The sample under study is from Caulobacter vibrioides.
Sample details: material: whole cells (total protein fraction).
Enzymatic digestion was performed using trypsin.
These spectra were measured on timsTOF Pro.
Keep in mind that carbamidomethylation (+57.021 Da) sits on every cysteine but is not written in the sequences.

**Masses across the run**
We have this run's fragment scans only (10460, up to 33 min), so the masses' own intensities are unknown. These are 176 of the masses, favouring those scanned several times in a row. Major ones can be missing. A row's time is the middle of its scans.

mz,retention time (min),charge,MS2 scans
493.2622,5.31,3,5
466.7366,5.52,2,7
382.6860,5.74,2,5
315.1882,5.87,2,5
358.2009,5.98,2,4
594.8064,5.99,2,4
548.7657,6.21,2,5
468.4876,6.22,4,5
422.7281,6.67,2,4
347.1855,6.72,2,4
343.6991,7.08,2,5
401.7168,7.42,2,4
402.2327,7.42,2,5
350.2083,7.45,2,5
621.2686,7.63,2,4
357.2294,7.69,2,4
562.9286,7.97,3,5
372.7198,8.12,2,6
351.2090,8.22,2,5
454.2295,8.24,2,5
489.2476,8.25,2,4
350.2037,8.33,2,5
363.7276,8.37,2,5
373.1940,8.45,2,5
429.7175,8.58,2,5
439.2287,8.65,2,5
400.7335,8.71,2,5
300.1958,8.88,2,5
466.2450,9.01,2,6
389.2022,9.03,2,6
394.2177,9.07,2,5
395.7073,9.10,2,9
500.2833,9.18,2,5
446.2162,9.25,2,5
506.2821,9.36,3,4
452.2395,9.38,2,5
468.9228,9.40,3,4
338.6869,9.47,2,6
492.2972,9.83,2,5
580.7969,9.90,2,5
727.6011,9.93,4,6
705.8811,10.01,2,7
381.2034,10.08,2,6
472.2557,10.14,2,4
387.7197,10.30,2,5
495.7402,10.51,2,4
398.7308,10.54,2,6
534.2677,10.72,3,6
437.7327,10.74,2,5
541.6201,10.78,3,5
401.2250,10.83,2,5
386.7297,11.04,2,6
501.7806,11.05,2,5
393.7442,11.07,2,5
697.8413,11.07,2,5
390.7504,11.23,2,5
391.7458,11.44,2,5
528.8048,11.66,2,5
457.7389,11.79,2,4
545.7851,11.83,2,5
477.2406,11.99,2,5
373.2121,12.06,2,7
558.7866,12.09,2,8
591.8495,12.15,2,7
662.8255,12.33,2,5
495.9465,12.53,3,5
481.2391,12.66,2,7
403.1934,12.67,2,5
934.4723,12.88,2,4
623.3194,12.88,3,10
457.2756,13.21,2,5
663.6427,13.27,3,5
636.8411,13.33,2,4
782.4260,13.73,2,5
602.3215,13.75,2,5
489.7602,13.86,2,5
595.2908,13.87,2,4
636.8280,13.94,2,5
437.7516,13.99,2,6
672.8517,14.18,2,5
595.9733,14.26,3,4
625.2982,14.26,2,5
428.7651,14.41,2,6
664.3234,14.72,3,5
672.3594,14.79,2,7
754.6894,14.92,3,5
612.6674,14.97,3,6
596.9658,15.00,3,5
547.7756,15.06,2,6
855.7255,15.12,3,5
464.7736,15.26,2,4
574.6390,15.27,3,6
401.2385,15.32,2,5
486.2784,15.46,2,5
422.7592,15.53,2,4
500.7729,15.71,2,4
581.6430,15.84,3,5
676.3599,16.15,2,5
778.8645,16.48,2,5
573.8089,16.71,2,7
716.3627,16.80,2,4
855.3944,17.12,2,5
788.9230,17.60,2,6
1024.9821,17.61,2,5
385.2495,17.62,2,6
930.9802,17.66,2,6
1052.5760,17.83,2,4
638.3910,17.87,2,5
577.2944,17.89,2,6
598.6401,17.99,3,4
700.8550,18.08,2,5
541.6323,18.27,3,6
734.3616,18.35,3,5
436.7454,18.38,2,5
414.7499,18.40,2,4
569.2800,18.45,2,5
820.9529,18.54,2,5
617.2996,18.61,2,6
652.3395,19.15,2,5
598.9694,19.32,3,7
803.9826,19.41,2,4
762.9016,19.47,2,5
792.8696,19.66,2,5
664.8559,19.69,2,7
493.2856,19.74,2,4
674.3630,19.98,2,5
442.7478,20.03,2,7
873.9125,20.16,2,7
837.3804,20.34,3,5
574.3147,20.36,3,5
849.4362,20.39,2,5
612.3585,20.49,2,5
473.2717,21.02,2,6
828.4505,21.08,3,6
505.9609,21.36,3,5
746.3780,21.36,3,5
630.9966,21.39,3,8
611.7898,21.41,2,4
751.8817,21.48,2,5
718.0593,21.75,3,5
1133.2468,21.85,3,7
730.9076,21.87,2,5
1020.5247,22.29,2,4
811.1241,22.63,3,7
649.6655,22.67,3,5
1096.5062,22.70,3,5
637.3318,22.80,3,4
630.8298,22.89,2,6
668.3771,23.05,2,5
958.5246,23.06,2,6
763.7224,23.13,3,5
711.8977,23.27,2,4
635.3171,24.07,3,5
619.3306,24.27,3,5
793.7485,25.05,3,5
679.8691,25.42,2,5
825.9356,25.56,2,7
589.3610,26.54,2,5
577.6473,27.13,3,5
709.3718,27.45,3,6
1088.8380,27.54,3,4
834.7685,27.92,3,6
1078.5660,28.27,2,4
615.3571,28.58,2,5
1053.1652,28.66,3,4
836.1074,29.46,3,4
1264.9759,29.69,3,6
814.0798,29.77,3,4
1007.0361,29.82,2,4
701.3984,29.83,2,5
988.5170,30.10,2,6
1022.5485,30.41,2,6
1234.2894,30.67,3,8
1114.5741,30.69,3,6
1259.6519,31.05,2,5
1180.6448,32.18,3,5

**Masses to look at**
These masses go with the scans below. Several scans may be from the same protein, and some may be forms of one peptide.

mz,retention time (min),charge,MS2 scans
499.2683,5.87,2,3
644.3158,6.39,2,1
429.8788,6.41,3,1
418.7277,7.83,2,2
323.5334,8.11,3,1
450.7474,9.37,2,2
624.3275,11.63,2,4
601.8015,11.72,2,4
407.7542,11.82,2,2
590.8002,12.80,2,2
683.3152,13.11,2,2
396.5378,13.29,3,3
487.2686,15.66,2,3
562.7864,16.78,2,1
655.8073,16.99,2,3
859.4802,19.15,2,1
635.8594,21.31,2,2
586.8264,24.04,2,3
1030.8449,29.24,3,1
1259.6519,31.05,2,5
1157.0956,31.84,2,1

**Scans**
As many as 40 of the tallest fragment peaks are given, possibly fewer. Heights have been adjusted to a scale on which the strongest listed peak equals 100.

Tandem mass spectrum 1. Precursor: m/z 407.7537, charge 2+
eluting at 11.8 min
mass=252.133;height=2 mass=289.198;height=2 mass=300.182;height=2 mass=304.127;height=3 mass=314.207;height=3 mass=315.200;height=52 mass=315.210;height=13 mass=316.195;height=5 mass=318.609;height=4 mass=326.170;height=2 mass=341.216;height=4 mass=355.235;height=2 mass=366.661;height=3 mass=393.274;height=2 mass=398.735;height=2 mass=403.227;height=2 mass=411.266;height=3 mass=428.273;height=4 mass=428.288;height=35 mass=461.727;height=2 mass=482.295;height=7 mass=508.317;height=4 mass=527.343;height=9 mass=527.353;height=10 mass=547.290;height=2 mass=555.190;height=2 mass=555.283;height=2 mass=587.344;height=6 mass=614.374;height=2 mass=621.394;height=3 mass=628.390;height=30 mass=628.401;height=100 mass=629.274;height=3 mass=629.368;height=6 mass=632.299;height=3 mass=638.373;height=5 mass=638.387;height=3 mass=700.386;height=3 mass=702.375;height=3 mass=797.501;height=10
Match: SVTVIPAK
Probability: 99%
Source protein: TonB-dependent receptor (CC_0028, Q9AC38)
Marked peaks: 628.401 = y6, 315.200 = y3, 428.288 = y4, 527.353 = y5, 482.295 = b5-H2O, 314.207 = int(TVI), 411.266 = y4-NH3, 355.235 = y7-H2O 2+

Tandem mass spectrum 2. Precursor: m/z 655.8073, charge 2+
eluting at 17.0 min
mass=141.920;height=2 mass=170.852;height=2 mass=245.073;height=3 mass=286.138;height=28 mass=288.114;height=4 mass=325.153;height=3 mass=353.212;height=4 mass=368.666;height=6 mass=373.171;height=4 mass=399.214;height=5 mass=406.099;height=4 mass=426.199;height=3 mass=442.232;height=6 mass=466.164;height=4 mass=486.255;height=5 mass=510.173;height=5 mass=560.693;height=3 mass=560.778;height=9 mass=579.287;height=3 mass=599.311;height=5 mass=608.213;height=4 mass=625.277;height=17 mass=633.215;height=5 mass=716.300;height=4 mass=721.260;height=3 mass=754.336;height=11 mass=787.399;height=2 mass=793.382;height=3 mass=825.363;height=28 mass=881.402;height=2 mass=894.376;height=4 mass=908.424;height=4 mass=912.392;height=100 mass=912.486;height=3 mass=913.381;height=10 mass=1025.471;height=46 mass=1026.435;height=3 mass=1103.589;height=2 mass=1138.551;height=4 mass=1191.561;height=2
Match: DGLISAEYDEAK
Probability: 99%
Source protein: Arginine biosynthesis bifunctional protein ArgJ (argJ, A0A0H3CE38)
Marked peaks: 912.392 = y8, 1025.471 = y9, 825.363 = y7, 286.138 = b3, 625.277 = y5, 754.336 = y6, 560.778 = y10-H2O 2+, 368.666 = y6-H2O 2+, 486.255 = b5, 894.376 = y8-H2O, 1138.551 = y10

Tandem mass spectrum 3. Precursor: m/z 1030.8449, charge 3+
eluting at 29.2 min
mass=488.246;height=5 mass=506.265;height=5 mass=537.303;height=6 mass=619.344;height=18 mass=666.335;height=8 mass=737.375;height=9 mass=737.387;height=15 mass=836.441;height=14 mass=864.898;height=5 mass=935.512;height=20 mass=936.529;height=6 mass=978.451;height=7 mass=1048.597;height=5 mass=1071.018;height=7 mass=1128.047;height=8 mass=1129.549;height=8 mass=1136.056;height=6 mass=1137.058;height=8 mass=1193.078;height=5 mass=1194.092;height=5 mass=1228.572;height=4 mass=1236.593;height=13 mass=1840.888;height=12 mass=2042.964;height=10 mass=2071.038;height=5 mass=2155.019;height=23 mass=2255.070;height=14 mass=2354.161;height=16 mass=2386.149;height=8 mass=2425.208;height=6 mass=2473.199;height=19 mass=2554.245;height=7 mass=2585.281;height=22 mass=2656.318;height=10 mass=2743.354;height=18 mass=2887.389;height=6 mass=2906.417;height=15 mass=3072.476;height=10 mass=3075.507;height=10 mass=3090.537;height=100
Match: ALYSAISNAENNHNLDIDSLVVAEAYVGK
Probability: 99%
Source protein: Large ribosomal subunit protein uL22 (rplV, Q9A8U8)
Marked peaks: 3090.537 = prec, 2585.281 = y24, 935.512 = y9, 2743.354 = y26, 619.344 = b6, 2354.161 = b22, 737.387 = y7, 2906.417 = y27, 836.441 = y8, 2255.070 = b21, 1236.593 = y23 2+, 1840.888 = b17, 2656.318 = y25, 2042.964 = b19, 666.335 = y6, 1128.047 = b21 2+, 2554.245 = b24, 978.451 = b18 2+, 537.303 = y5, 1136.056 = y21 2+, 2425.208 = b23, 2887.389 = b27, 1193.078 = y22 2+, 2071.038 = y19, 488.246 = b5-H2O, 1048.597 = y10, 506.265 = b5

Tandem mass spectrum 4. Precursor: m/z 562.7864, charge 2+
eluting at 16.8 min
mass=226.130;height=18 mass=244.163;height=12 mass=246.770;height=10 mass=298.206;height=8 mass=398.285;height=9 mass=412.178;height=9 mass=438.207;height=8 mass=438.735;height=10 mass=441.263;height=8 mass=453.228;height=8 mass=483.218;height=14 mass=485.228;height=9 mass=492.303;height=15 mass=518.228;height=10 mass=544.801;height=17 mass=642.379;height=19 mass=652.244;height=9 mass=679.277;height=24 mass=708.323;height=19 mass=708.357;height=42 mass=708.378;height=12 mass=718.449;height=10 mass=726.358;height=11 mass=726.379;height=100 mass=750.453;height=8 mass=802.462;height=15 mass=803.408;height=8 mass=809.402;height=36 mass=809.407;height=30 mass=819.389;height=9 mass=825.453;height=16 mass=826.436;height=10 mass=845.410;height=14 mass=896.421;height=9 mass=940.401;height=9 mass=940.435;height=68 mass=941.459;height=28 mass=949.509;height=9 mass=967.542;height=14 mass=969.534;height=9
Match: AIMTTDTFPK
Probability: 80%
Source protein: Arginine biosynthesis bifunctional protein ArgJ (argJ, A0A0H3CE38), if the peptide is right
Marked peaks: 940.435 = y8, 708.357 = y6, 809.402 = y7, 244.163 = y2

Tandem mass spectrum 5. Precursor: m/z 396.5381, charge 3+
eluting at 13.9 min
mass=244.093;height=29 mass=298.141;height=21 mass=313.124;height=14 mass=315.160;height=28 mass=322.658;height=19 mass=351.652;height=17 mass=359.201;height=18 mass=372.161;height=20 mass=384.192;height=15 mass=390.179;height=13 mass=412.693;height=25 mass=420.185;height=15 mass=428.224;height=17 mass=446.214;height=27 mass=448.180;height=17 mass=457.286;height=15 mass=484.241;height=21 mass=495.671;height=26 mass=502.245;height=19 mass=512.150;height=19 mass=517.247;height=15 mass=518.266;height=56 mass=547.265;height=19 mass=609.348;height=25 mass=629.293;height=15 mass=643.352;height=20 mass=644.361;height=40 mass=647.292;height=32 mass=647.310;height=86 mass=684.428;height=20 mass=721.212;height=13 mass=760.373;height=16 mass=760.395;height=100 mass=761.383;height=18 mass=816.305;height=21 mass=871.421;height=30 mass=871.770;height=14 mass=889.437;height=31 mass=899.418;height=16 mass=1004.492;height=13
Match: ALNELEFSHK
Probability: 99%
Source protein: Large ribosomal subunit protein uL22 (rplV, Q9A8U8)
Marked peaks: 760.395 = y6, 647.310 = y5, 518.266 = y4, 889.437 = y7, 871.421 = y7-H2O, 315.160 = y5-H2O 2+, 502.245 = y8 2+, 629.293 = y5-H2O

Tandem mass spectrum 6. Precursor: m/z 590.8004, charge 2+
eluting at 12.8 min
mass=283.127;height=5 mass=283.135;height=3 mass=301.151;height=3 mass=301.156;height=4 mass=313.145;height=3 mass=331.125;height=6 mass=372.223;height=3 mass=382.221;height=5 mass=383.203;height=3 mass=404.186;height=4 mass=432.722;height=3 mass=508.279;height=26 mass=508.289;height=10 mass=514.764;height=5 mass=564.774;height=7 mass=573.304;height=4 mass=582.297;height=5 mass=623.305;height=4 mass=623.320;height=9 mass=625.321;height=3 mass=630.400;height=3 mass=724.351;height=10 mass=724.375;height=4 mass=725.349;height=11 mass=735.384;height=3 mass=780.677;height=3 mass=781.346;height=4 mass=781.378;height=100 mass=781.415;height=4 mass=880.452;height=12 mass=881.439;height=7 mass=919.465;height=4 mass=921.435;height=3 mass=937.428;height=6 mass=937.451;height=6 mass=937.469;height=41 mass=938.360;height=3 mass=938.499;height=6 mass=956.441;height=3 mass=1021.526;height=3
Match: GSVGVGTDAYVR
Probability: 99%
Source protein: TonB-dependent receptor (CC_0028, Q9AC38)
Marked peaks: 781.378 = y7, 937.469 = y9, 880.452 = y8, 724.351 = y6, 508.289 = y4, 623.320 = y5, 582.297 = prec-NH3 2+, 919.465 = y9-H2O, 301.151 = b4, 283.135 = b4-H2O

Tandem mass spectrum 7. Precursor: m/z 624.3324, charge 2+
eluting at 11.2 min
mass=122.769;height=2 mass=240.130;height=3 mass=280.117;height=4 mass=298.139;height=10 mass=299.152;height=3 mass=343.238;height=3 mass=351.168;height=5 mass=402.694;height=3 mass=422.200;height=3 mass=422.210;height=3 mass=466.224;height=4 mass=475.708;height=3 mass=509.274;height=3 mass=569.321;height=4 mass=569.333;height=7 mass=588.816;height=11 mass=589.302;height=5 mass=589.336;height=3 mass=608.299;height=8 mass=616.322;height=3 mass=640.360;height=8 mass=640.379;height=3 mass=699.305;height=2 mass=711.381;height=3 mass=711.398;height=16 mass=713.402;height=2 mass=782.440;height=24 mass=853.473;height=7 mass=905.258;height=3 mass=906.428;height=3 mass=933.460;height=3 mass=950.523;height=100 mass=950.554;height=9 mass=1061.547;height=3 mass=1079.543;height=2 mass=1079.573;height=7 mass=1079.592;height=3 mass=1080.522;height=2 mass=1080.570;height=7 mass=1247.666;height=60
Match: APEPAAAAPEPVK
Probability: 99%
Source protein: Arylesterase-related protein (CC_3441, Q9A2W5)
Marked peaks: 950.523 = y10, 1247.666 = prec, 782.440 = y8, 711.398 = y7, 588.816 = y12 2+, 298.139 = b3, 640.360 = y6, 608.299 = b7, 569.333 = y5, 1079.573 = y11, 1080.570 = y11 M+1, 853.473 = y9, 466.224 = b5, 1061.547 = y11-H2O, 343.238 = y3

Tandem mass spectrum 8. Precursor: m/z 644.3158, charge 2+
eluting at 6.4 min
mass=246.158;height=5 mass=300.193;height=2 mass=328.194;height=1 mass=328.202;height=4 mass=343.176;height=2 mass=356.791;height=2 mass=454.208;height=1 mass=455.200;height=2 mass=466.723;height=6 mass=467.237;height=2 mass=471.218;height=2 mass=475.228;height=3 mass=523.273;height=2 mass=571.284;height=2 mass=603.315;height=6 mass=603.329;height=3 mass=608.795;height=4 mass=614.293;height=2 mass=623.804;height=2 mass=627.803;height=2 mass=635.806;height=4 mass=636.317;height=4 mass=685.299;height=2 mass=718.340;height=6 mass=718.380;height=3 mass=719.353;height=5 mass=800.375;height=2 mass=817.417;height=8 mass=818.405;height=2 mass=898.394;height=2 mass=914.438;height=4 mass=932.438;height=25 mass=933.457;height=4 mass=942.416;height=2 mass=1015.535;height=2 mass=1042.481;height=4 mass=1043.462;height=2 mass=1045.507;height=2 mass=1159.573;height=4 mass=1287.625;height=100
Match: AGNIDVDKNDAR
Probability: 99%
Source protein: Chemoreceptor McpA (mcpA, Q00986)
Marked peaks: 1287.625 = prec, 932.438 = y8, 817.417 = y7, 718.340 = y6, 603.315 = y5, 466.723 = y8 2+, 246.158 = y2, 914.438 = y8-H2O, 1159.573 = y10, 1042.481 = b10, 608.795 = y11 2+, 635.806 = prec-NH3 2+, 475.228 = y4, 1045.507 = y9, 571.284 = y10-H2O 2+, 343.176 = y3-H2O, 523.273 = y9 2+, 800.375 = y7-NH3, 471.218 = b5

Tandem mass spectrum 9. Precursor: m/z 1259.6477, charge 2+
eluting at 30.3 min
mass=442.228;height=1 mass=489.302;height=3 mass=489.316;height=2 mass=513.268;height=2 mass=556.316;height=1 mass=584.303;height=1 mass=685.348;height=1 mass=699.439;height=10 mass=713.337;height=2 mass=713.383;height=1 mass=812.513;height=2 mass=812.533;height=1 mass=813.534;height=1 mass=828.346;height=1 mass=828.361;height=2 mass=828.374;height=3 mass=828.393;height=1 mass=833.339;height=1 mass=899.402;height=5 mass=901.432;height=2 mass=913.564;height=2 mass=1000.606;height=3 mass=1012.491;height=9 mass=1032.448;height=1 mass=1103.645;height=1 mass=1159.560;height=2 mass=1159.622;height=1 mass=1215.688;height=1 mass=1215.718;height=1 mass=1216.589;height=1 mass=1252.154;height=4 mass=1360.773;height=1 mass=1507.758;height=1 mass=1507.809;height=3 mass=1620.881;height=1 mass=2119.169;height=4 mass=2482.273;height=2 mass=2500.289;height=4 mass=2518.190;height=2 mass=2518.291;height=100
Match: AEAQLAEDAIFGSNTSTLPITGLAK
Probability: 99%
Source protein: Fatty oxidation complex, alpha subunit (CC_0076, Q9ABZ4)
Marked peaks: 2518.291 = prec, 699.439 = y7, 1012.491 = b10, 899.402 = b9, 2119.169 = y21, 489.302 = y5, 828.374 = b8, 1000.606 = y10, 513.268 = b5, 713.337 = b7, 1159.560 = b11, 913.564 = y9, 685.348 = a7, 1215.688 = y12, 1216.589 = b12, 584.303 = b6, 1159.622 = y23 2+, 812.533 = y8, 442.228 = int(EAQL)

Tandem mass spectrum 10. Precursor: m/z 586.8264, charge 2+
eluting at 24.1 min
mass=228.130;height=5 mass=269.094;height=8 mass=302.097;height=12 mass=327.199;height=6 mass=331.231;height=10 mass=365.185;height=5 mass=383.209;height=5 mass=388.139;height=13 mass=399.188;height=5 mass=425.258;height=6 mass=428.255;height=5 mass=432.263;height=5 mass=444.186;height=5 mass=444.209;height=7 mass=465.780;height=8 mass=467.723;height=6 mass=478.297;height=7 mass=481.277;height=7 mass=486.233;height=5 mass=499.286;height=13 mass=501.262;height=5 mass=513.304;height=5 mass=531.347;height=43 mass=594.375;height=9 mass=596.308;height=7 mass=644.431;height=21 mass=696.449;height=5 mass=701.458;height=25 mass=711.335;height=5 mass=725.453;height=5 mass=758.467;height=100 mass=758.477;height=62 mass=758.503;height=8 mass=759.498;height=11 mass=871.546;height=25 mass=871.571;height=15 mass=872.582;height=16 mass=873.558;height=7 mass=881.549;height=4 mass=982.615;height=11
Match: GDELGGIVTALK
Probability: 99%
Source protein: Chemoreceptor McpA (mcpA, Q00986)
Marked peaks: 758.477 = y8, 531.347 = y5, 701.458 = y7, 644.431 = y6, 872.582 = y9 M+1, 871.571 = y9, 302.097 = b3, 331.231 = y3, 327.199 = int(GGIV)

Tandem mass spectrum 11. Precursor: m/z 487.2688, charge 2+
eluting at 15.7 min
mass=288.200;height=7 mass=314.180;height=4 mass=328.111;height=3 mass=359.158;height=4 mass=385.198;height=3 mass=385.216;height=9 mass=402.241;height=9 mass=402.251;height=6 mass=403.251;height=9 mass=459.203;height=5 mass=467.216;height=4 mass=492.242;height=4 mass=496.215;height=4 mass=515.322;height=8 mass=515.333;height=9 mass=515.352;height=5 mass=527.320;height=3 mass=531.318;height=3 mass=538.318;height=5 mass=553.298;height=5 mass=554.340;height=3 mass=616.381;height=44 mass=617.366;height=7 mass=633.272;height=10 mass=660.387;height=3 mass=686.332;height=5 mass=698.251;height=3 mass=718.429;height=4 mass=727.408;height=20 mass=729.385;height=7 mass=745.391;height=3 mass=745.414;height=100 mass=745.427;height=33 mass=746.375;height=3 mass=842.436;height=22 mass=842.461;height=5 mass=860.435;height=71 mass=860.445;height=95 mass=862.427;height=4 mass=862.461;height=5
Match: IDETLNLR
Probability: 99%
Source protein: TonB-dependent receptor (CC_0028, Q9AC38)
Marked peaks: 745.414 = y6, 860.445 = y7, 616.381 = y5, 842.436 = y7-H2O, 727.408 = y6-H2O, 385.216 = y3-NH3, 402.241 = y3, 515.333 = y4, 288.200 = y2, 459.203 = b4, 686.332 = b6

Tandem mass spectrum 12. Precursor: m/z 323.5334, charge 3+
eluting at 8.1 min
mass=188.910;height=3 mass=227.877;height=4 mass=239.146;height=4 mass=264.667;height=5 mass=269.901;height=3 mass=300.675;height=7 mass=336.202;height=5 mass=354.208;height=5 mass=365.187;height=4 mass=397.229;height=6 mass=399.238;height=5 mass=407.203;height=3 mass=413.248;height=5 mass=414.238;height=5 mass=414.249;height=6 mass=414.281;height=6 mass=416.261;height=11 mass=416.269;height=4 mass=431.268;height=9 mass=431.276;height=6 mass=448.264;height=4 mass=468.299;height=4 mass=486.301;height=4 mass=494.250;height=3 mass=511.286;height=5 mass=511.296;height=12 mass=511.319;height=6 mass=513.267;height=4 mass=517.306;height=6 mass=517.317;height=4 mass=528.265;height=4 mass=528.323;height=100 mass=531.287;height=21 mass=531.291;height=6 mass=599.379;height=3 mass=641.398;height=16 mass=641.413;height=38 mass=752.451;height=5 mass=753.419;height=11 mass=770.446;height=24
Match: VVELPQKR
Probability: 99%
Source protein: Outer membrane protein assembly factor BamA (bamA, Q9A711)
Marked peaks: 528.323 = y4, 641.413 = y5, 770.446 = y6, 511.296 = y4-NH3, 753.419 = y6-NH3, 431.276 = y3, 414.249 = y3-NH3, 264.667 = y4 2+, 752.451 = y6-H2O

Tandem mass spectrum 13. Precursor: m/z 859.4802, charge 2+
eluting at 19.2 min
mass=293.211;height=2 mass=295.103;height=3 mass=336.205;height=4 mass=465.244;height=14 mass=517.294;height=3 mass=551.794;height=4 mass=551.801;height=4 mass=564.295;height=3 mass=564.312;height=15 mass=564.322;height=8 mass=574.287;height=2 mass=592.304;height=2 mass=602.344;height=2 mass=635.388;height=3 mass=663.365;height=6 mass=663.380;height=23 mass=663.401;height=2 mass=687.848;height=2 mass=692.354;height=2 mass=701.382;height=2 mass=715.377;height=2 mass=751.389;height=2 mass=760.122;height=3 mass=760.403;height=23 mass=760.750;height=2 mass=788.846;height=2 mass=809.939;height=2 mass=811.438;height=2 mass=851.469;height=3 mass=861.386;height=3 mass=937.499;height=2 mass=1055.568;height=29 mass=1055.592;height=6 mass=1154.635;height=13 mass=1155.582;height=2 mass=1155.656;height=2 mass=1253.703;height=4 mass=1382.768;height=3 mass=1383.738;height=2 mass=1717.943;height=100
Match: VVHEVVPVDQVVEAAK
Probability: 99%
Source protein: Fatty oxidation complex, alpha subunit (CC_0076, Q9ABZ4)
Marked peaks: 1717.943 = prec, 1055.568 = y10, 760.403 = y14 2+, 663.380 = b6, 564.312 = b5, 465.244 = b4, 1154.635 = y11, 1253.703 = y12, 551.801 = b10 2+, 336.205 = b3, 635.388 = a6, 517.294 = y5, 809.939 = y15 2+

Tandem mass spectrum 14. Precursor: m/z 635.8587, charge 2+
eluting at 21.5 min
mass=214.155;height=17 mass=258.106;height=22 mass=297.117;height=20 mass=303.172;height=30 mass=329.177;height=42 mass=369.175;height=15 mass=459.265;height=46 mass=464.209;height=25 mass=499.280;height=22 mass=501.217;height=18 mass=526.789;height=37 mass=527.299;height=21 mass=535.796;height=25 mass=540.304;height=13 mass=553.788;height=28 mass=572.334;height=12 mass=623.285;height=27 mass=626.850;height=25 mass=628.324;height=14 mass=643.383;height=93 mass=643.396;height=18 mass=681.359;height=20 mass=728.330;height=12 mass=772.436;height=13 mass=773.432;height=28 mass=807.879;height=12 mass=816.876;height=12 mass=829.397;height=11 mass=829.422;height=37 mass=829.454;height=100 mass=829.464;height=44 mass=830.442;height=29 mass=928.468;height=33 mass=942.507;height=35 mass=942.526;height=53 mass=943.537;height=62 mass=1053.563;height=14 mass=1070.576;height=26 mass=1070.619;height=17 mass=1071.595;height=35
Match: SIQLGEALGVGAR
Probability: 99%
Source protein: DUF7847 domain-containing protein (CC_0570, Q9AAM7)
Marked peaks: 829.454 = y9, 643.383 = y7, 943.537 = y10 M+1, 942.526 = y10, 459.265 = y5, 329.177 = b3, 526.789 = y11-H2O 2+, 303.172 = y3, 1070.576 = y11, 535.796 = y11 2+, 626.850 = prec-H2O 2+, 258.106 = int(GEA), 499.280 = b5, 681.359 = b7-H2O, 628.324 = b6, 1053.563 = y11-NH3, 772.436 = y8

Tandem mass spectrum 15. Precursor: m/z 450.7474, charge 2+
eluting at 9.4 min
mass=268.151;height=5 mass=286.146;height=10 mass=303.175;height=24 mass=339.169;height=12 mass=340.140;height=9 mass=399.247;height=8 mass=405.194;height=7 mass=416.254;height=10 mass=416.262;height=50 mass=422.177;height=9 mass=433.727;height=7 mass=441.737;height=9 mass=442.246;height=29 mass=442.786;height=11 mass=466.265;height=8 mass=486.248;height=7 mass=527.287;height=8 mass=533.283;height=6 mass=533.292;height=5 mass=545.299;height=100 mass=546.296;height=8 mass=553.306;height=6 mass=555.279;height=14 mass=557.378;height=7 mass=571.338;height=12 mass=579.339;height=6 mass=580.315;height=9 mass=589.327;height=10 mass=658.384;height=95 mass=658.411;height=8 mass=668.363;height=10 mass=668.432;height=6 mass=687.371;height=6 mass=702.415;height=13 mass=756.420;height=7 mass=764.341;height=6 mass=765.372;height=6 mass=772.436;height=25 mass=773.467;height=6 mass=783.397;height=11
Match: QNLEIQR
Probability: 99%
Source protein: Chemoreceptor McpA (mcpA, Q00986)
Marked peaks: 545.299 = y4, 658.384 = y5, 416.262 = y3, 772.436 = y6, 303.175 = y2, 339.169 = b3-NH3, 286.146 = y2-NH3, 441.737 = prec-H2O 2+, 527.287 = y4-H2O

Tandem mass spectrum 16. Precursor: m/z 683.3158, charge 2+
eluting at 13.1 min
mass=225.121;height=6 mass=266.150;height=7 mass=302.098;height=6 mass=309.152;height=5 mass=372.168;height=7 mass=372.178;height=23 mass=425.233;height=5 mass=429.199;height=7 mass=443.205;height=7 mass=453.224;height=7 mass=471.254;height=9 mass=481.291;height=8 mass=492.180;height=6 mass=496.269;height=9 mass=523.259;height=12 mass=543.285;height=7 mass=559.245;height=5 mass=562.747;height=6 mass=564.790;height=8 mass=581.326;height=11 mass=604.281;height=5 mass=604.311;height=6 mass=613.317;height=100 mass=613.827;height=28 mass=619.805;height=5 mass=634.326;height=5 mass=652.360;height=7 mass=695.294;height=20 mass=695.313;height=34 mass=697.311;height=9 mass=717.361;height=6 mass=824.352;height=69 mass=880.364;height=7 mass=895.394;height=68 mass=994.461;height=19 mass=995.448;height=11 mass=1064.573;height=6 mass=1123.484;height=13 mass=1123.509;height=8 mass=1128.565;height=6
Match: ELEVAEGDAYNR
Probability: 99%
Source protein: Outer membrane protein assembly factor BamA (bamA, Q9A711)
Marked peaks: 824.352 = y7, 895.394 = y8, 695.313 = y6, 372.178 = b3, 994.461 = y9, 523.259 = y4, 471.254 = b4, 1123.509 = y10, 429.199 = int(EVAE), 225.121 = b2-H2O, 302.098 = int(EGD)

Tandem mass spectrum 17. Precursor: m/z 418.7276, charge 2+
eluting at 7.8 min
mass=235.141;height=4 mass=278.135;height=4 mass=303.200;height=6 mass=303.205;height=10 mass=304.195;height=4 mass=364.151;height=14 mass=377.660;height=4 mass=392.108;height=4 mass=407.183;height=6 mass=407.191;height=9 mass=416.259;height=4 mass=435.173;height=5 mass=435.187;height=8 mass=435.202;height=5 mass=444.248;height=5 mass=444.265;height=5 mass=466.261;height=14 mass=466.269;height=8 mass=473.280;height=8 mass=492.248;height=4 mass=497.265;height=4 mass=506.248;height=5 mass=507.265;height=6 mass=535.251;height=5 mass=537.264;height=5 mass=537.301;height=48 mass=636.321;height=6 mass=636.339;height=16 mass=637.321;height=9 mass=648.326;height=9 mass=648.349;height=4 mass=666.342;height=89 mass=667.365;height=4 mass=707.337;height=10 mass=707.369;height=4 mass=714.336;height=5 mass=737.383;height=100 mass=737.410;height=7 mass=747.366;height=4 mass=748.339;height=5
Compared with scan 3, this peptide measures about 2254.07 Da lighter. The peaks in common include scan 3's y5, y6 and y7.
Match: VAEAYVGK
Probability: 99%
Source protein: Large ribosomal subunit protein uL22 (rplV, Q9A8U8)
Marked peaks: 737.383 = y7, 666.342 = y6, 537.301 = y5, 364.151 = int(EAY), 303.205 = y3, 648.326 = y6-H2O, 466.269 = y4, 435.187 = int(AEAY)

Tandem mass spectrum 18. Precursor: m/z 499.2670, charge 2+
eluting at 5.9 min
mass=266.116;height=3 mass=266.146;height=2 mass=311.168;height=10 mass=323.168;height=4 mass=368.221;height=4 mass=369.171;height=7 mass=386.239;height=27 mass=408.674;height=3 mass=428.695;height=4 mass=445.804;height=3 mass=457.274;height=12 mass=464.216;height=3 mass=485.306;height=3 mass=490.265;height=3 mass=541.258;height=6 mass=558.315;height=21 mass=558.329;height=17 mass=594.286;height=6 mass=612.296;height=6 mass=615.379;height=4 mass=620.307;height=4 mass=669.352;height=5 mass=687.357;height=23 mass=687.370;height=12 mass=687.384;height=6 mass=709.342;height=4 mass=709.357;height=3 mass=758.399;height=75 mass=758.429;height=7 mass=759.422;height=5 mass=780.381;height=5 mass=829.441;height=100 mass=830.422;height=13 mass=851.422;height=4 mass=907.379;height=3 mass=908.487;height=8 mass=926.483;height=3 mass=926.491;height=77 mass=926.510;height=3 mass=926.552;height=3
Match: APAAETAPAAK
Probability: 99%
Source protein: Arylesterase-related protein (CC_3441, Q9A2W5)
Marked peaks: 829.441 = y9, 926.491 = y10, 758.399 = y8, 386.239 = y4, 558.329 = y6, 457.274 = y5, 687.370 = y7, 311.168 = b4, 908.487 = y10-H2O, 594.286 = b7-H2O, 612.296 = b7, 541.258 = b6, 669.352 = y7-H2O, 780.381 = b9, 851.422 = b10, 709.357 = b8, 490.265 = prec-H2O 2+

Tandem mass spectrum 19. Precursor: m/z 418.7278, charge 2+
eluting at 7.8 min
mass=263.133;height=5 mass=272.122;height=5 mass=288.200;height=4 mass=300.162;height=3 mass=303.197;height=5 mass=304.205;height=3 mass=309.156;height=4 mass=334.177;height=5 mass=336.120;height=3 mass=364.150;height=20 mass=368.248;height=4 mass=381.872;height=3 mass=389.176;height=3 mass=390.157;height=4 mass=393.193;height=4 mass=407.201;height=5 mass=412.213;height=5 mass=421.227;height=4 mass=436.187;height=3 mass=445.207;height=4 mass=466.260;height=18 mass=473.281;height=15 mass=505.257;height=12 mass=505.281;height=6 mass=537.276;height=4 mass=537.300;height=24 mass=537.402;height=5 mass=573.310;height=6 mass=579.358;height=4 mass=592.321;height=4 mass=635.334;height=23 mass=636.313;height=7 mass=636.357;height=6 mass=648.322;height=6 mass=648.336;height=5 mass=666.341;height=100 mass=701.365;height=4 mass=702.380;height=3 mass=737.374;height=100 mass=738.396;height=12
The same precursor as scan 17 and at about the same time. Shared peaks include scan 17's y3, y4, y5, y6 and y7.
Match: VAEAYVGK
Probability: 99%
Source protein: Large ribosomal subunit protein uL22 (rplV, Q9A8U8)
Marked peaks: 666.341 = y6, 737.374 = y7, 537.300 = y5, 466.260 = y4, 272.122 = int(AEA), 648.336 = y6-H2O, 303.197 = y3, 263.133 = int(YV)

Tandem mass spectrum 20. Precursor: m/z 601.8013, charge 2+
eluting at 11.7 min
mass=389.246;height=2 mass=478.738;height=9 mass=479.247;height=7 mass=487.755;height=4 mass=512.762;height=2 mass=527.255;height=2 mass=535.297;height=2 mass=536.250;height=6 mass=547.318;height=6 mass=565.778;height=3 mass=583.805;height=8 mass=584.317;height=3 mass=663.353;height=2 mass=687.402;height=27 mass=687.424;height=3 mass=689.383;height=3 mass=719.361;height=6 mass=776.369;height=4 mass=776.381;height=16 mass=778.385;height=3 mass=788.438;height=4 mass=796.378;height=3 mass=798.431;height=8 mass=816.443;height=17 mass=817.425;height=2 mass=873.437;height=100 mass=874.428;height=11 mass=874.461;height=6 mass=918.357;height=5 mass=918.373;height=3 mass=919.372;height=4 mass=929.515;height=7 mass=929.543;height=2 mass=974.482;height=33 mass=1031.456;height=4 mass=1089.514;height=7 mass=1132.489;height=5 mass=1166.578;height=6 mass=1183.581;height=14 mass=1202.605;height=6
Match: IDTPGGDSAITR
Probability: 99%
Source protein: ATPase (CA606_02585, A0A290MHP1)
Marked peaks: 873.437 = y9, 974.482 = y10, 776.381 = y8, 478.738 = y10-H2O 2+, 1089.514 = y11, 536.250 = y11-H2O 2+, 719.361 = y7, 547.318 = y5, 487.755 = y10 2+, 389.246 = y3

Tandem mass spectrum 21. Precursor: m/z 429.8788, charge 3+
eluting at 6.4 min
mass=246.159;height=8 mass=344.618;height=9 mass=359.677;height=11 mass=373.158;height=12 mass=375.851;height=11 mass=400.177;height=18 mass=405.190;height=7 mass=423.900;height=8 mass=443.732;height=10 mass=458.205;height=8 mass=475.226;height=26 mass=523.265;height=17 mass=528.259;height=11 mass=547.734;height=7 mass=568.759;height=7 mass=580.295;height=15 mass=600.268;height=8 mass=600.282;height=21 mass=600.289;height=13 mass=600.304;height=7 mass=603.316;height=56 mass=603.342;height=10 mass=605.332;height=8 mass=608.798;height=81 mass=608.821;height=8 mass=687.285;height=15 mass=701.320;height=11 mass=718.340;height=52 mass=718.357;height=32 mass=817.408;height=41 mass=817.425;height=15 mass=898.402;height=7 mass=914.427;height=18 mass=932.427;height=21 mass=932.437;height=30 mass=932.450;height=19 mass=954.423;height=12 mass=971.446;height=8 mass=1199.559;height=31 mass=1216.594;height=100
The same neutral mass as scan 8, in a different charge state and at about the same time. The peaks in common include scan 8's y2, y4, y5, y6, y7, y8, y9 2+ and y11 2+.
Match: AGNIDVDKNDAR
Probability: 99%
Source protein: Chemoreceptor McpA (mcpA, Q00986)
Marked peaks: 1216.594 = y11, 608.798 = y11 2+, 603.316 = y5, 718.340 = y6, 817.408 = y7, 1199.559 = y11-NH3, 932.437 = y8, 475.226 = y4, 914.427 = y8-H2O, 523.265 = y9 2+, 580.295 = y10 2+, 600.289 = y11-NH3 2+, 359.677 = y6 2+, 701.320 = y6-NH3, 246.159 = y2, 458.205 = y4-NH3

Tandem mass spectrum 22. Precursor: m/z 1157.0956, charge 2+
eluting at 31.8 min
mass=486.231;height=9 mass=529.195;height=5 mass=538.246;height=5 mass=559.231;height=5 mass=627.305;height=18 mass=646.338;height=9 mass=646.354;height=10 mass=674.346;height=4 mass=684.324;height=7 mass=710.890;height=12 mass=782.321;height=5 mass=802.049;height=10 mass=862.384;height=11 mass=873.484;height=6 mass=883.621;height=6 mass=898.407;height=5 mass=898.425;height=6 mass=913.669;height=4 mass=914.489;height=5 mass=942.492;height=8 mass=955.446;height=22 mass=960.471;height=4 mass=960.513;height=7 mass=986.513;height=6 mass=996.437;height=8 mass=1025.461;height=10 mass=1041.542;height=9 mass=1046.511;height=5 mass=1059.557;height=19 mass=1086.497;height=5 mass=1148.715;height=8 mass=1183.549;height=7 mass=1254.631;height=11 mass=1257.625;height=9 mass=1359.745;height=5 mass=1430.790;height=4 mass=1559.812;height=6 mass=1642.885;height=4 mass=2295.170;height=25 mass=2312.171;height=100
Match: EAAAAAAAQEASLVVSNLAEGLEK
Probability: 90%
Source protein: Chemoreceptor McpA (mcpA, Q00986)
Marked peaks: 955.446 = b11, 1059.557 = y10, 627.305 = b8, 1254.631 = b14, 1025.461 = b12-NH3, 646.338 = y6, 1041.542 = y10-H2O, 942.492 = y9-H2O, 960.513 = y9, 873.484 = y8

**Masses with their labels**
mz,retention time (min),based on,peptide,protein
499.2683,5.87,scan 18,APAAETAPAAK,Arylesterase-related protein (Q9A2W5)
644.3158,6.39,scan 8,AGNIDVDKNDAR,mcpA
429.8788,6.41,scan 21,AGNIDVDKNDAR,mcpA
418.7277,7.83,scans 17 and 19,VAEAYVGK,rplV
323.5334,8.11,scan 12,VVELPQKR,bamA
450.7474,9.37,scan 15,QNLEIQR,mcpA
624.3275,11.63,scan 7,APEPAAAAPEPVK,Arylesterase-related protein (Q9A2W5)
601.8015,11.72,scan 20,IDTPGGDSAITR,ATPase (A0A290MHP1)
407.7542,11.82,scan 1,SVTVIPAK,TonB-dependent receptor (Q9AC38)
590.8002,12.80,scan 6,GSVGVGTDAYVR,TonB-dependent receptor (Q9AC38)
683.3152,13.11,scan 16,ELEVAEGDAYNR,bamA
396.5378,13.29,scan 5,ALNELEFSHK,rplV
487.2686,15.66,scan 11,IDETLNLR,TonB-dependent receptor (Q9AC38)
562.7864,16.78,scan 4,AIMTTDTFPK (uncertain),"argJ, if the peptide is right"
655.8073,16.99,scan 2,DGLISAEYDEAK,argJ
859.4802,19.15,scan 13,VVHEVVPVDQVVEAAK,"Fatty oxidation complex, alpha subunit (Q9ABZ4)"
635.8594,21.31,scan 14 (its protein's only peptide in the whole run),SIQLGEALGVGAR,DUF7847 domain-containing protein (Q9AAM7) (rests on one peptide)
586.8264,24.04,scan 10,GDELGGIVTALK,mcpA
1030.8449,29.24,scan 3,ALYSAISNAENNHNLDIDSLVVAEAYVGK,rplV
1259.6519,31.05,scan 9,AEAQLAEDAIFGSNTSTLPITGLAK,"Fatty oxidation complex, alpha subunit (Q9ABZ4)"
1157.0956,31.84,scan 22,EAAAAAAAQEASLVVSNLAEGLEK,mcpA

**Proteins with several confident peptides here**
- Scans 1, 6 and 11: 3 peptides of TonB-dependent receptor (CC_0028, Q9AC38). These scans cover residues 161-168, 270-281 and 398-405 of its 851 residues.
- Scans 3, 5, 17 and 19: 3 peptides of Large ribosomal subunit protein uL22 (rplV, Q9A8U8). These scans cover residues 44-53 and 62-90 of its 126 residues.
- Scans 7 and 18: 2 peptides of Arylesterase-related protein (CC_3441, Q9A2W5). These scans cover residues 283-295 and 379-389 of its 438 residues.
- Scans 8, 10, 15, 21 and 22: 4 peptides of Chemoreceptor McpA (mcpA, Q00986). These scans cover residues 54-60, 80-91, 247-258 and 289-312 of its 657 residues.
- Scans 9 and 13: 2 peptides of Fatty oxidation complex, alpha subunit (CC_0076, Q9ABZ4). These scans cover residues 168-183 and 400-424 of its 709 residues.
- Scans 12 and 16: 2 peptides of Outer membrane protein assembly factor BamA (bamA, Q9A711). These scans cover residues 152-159 and 366-377 of its 769 residues.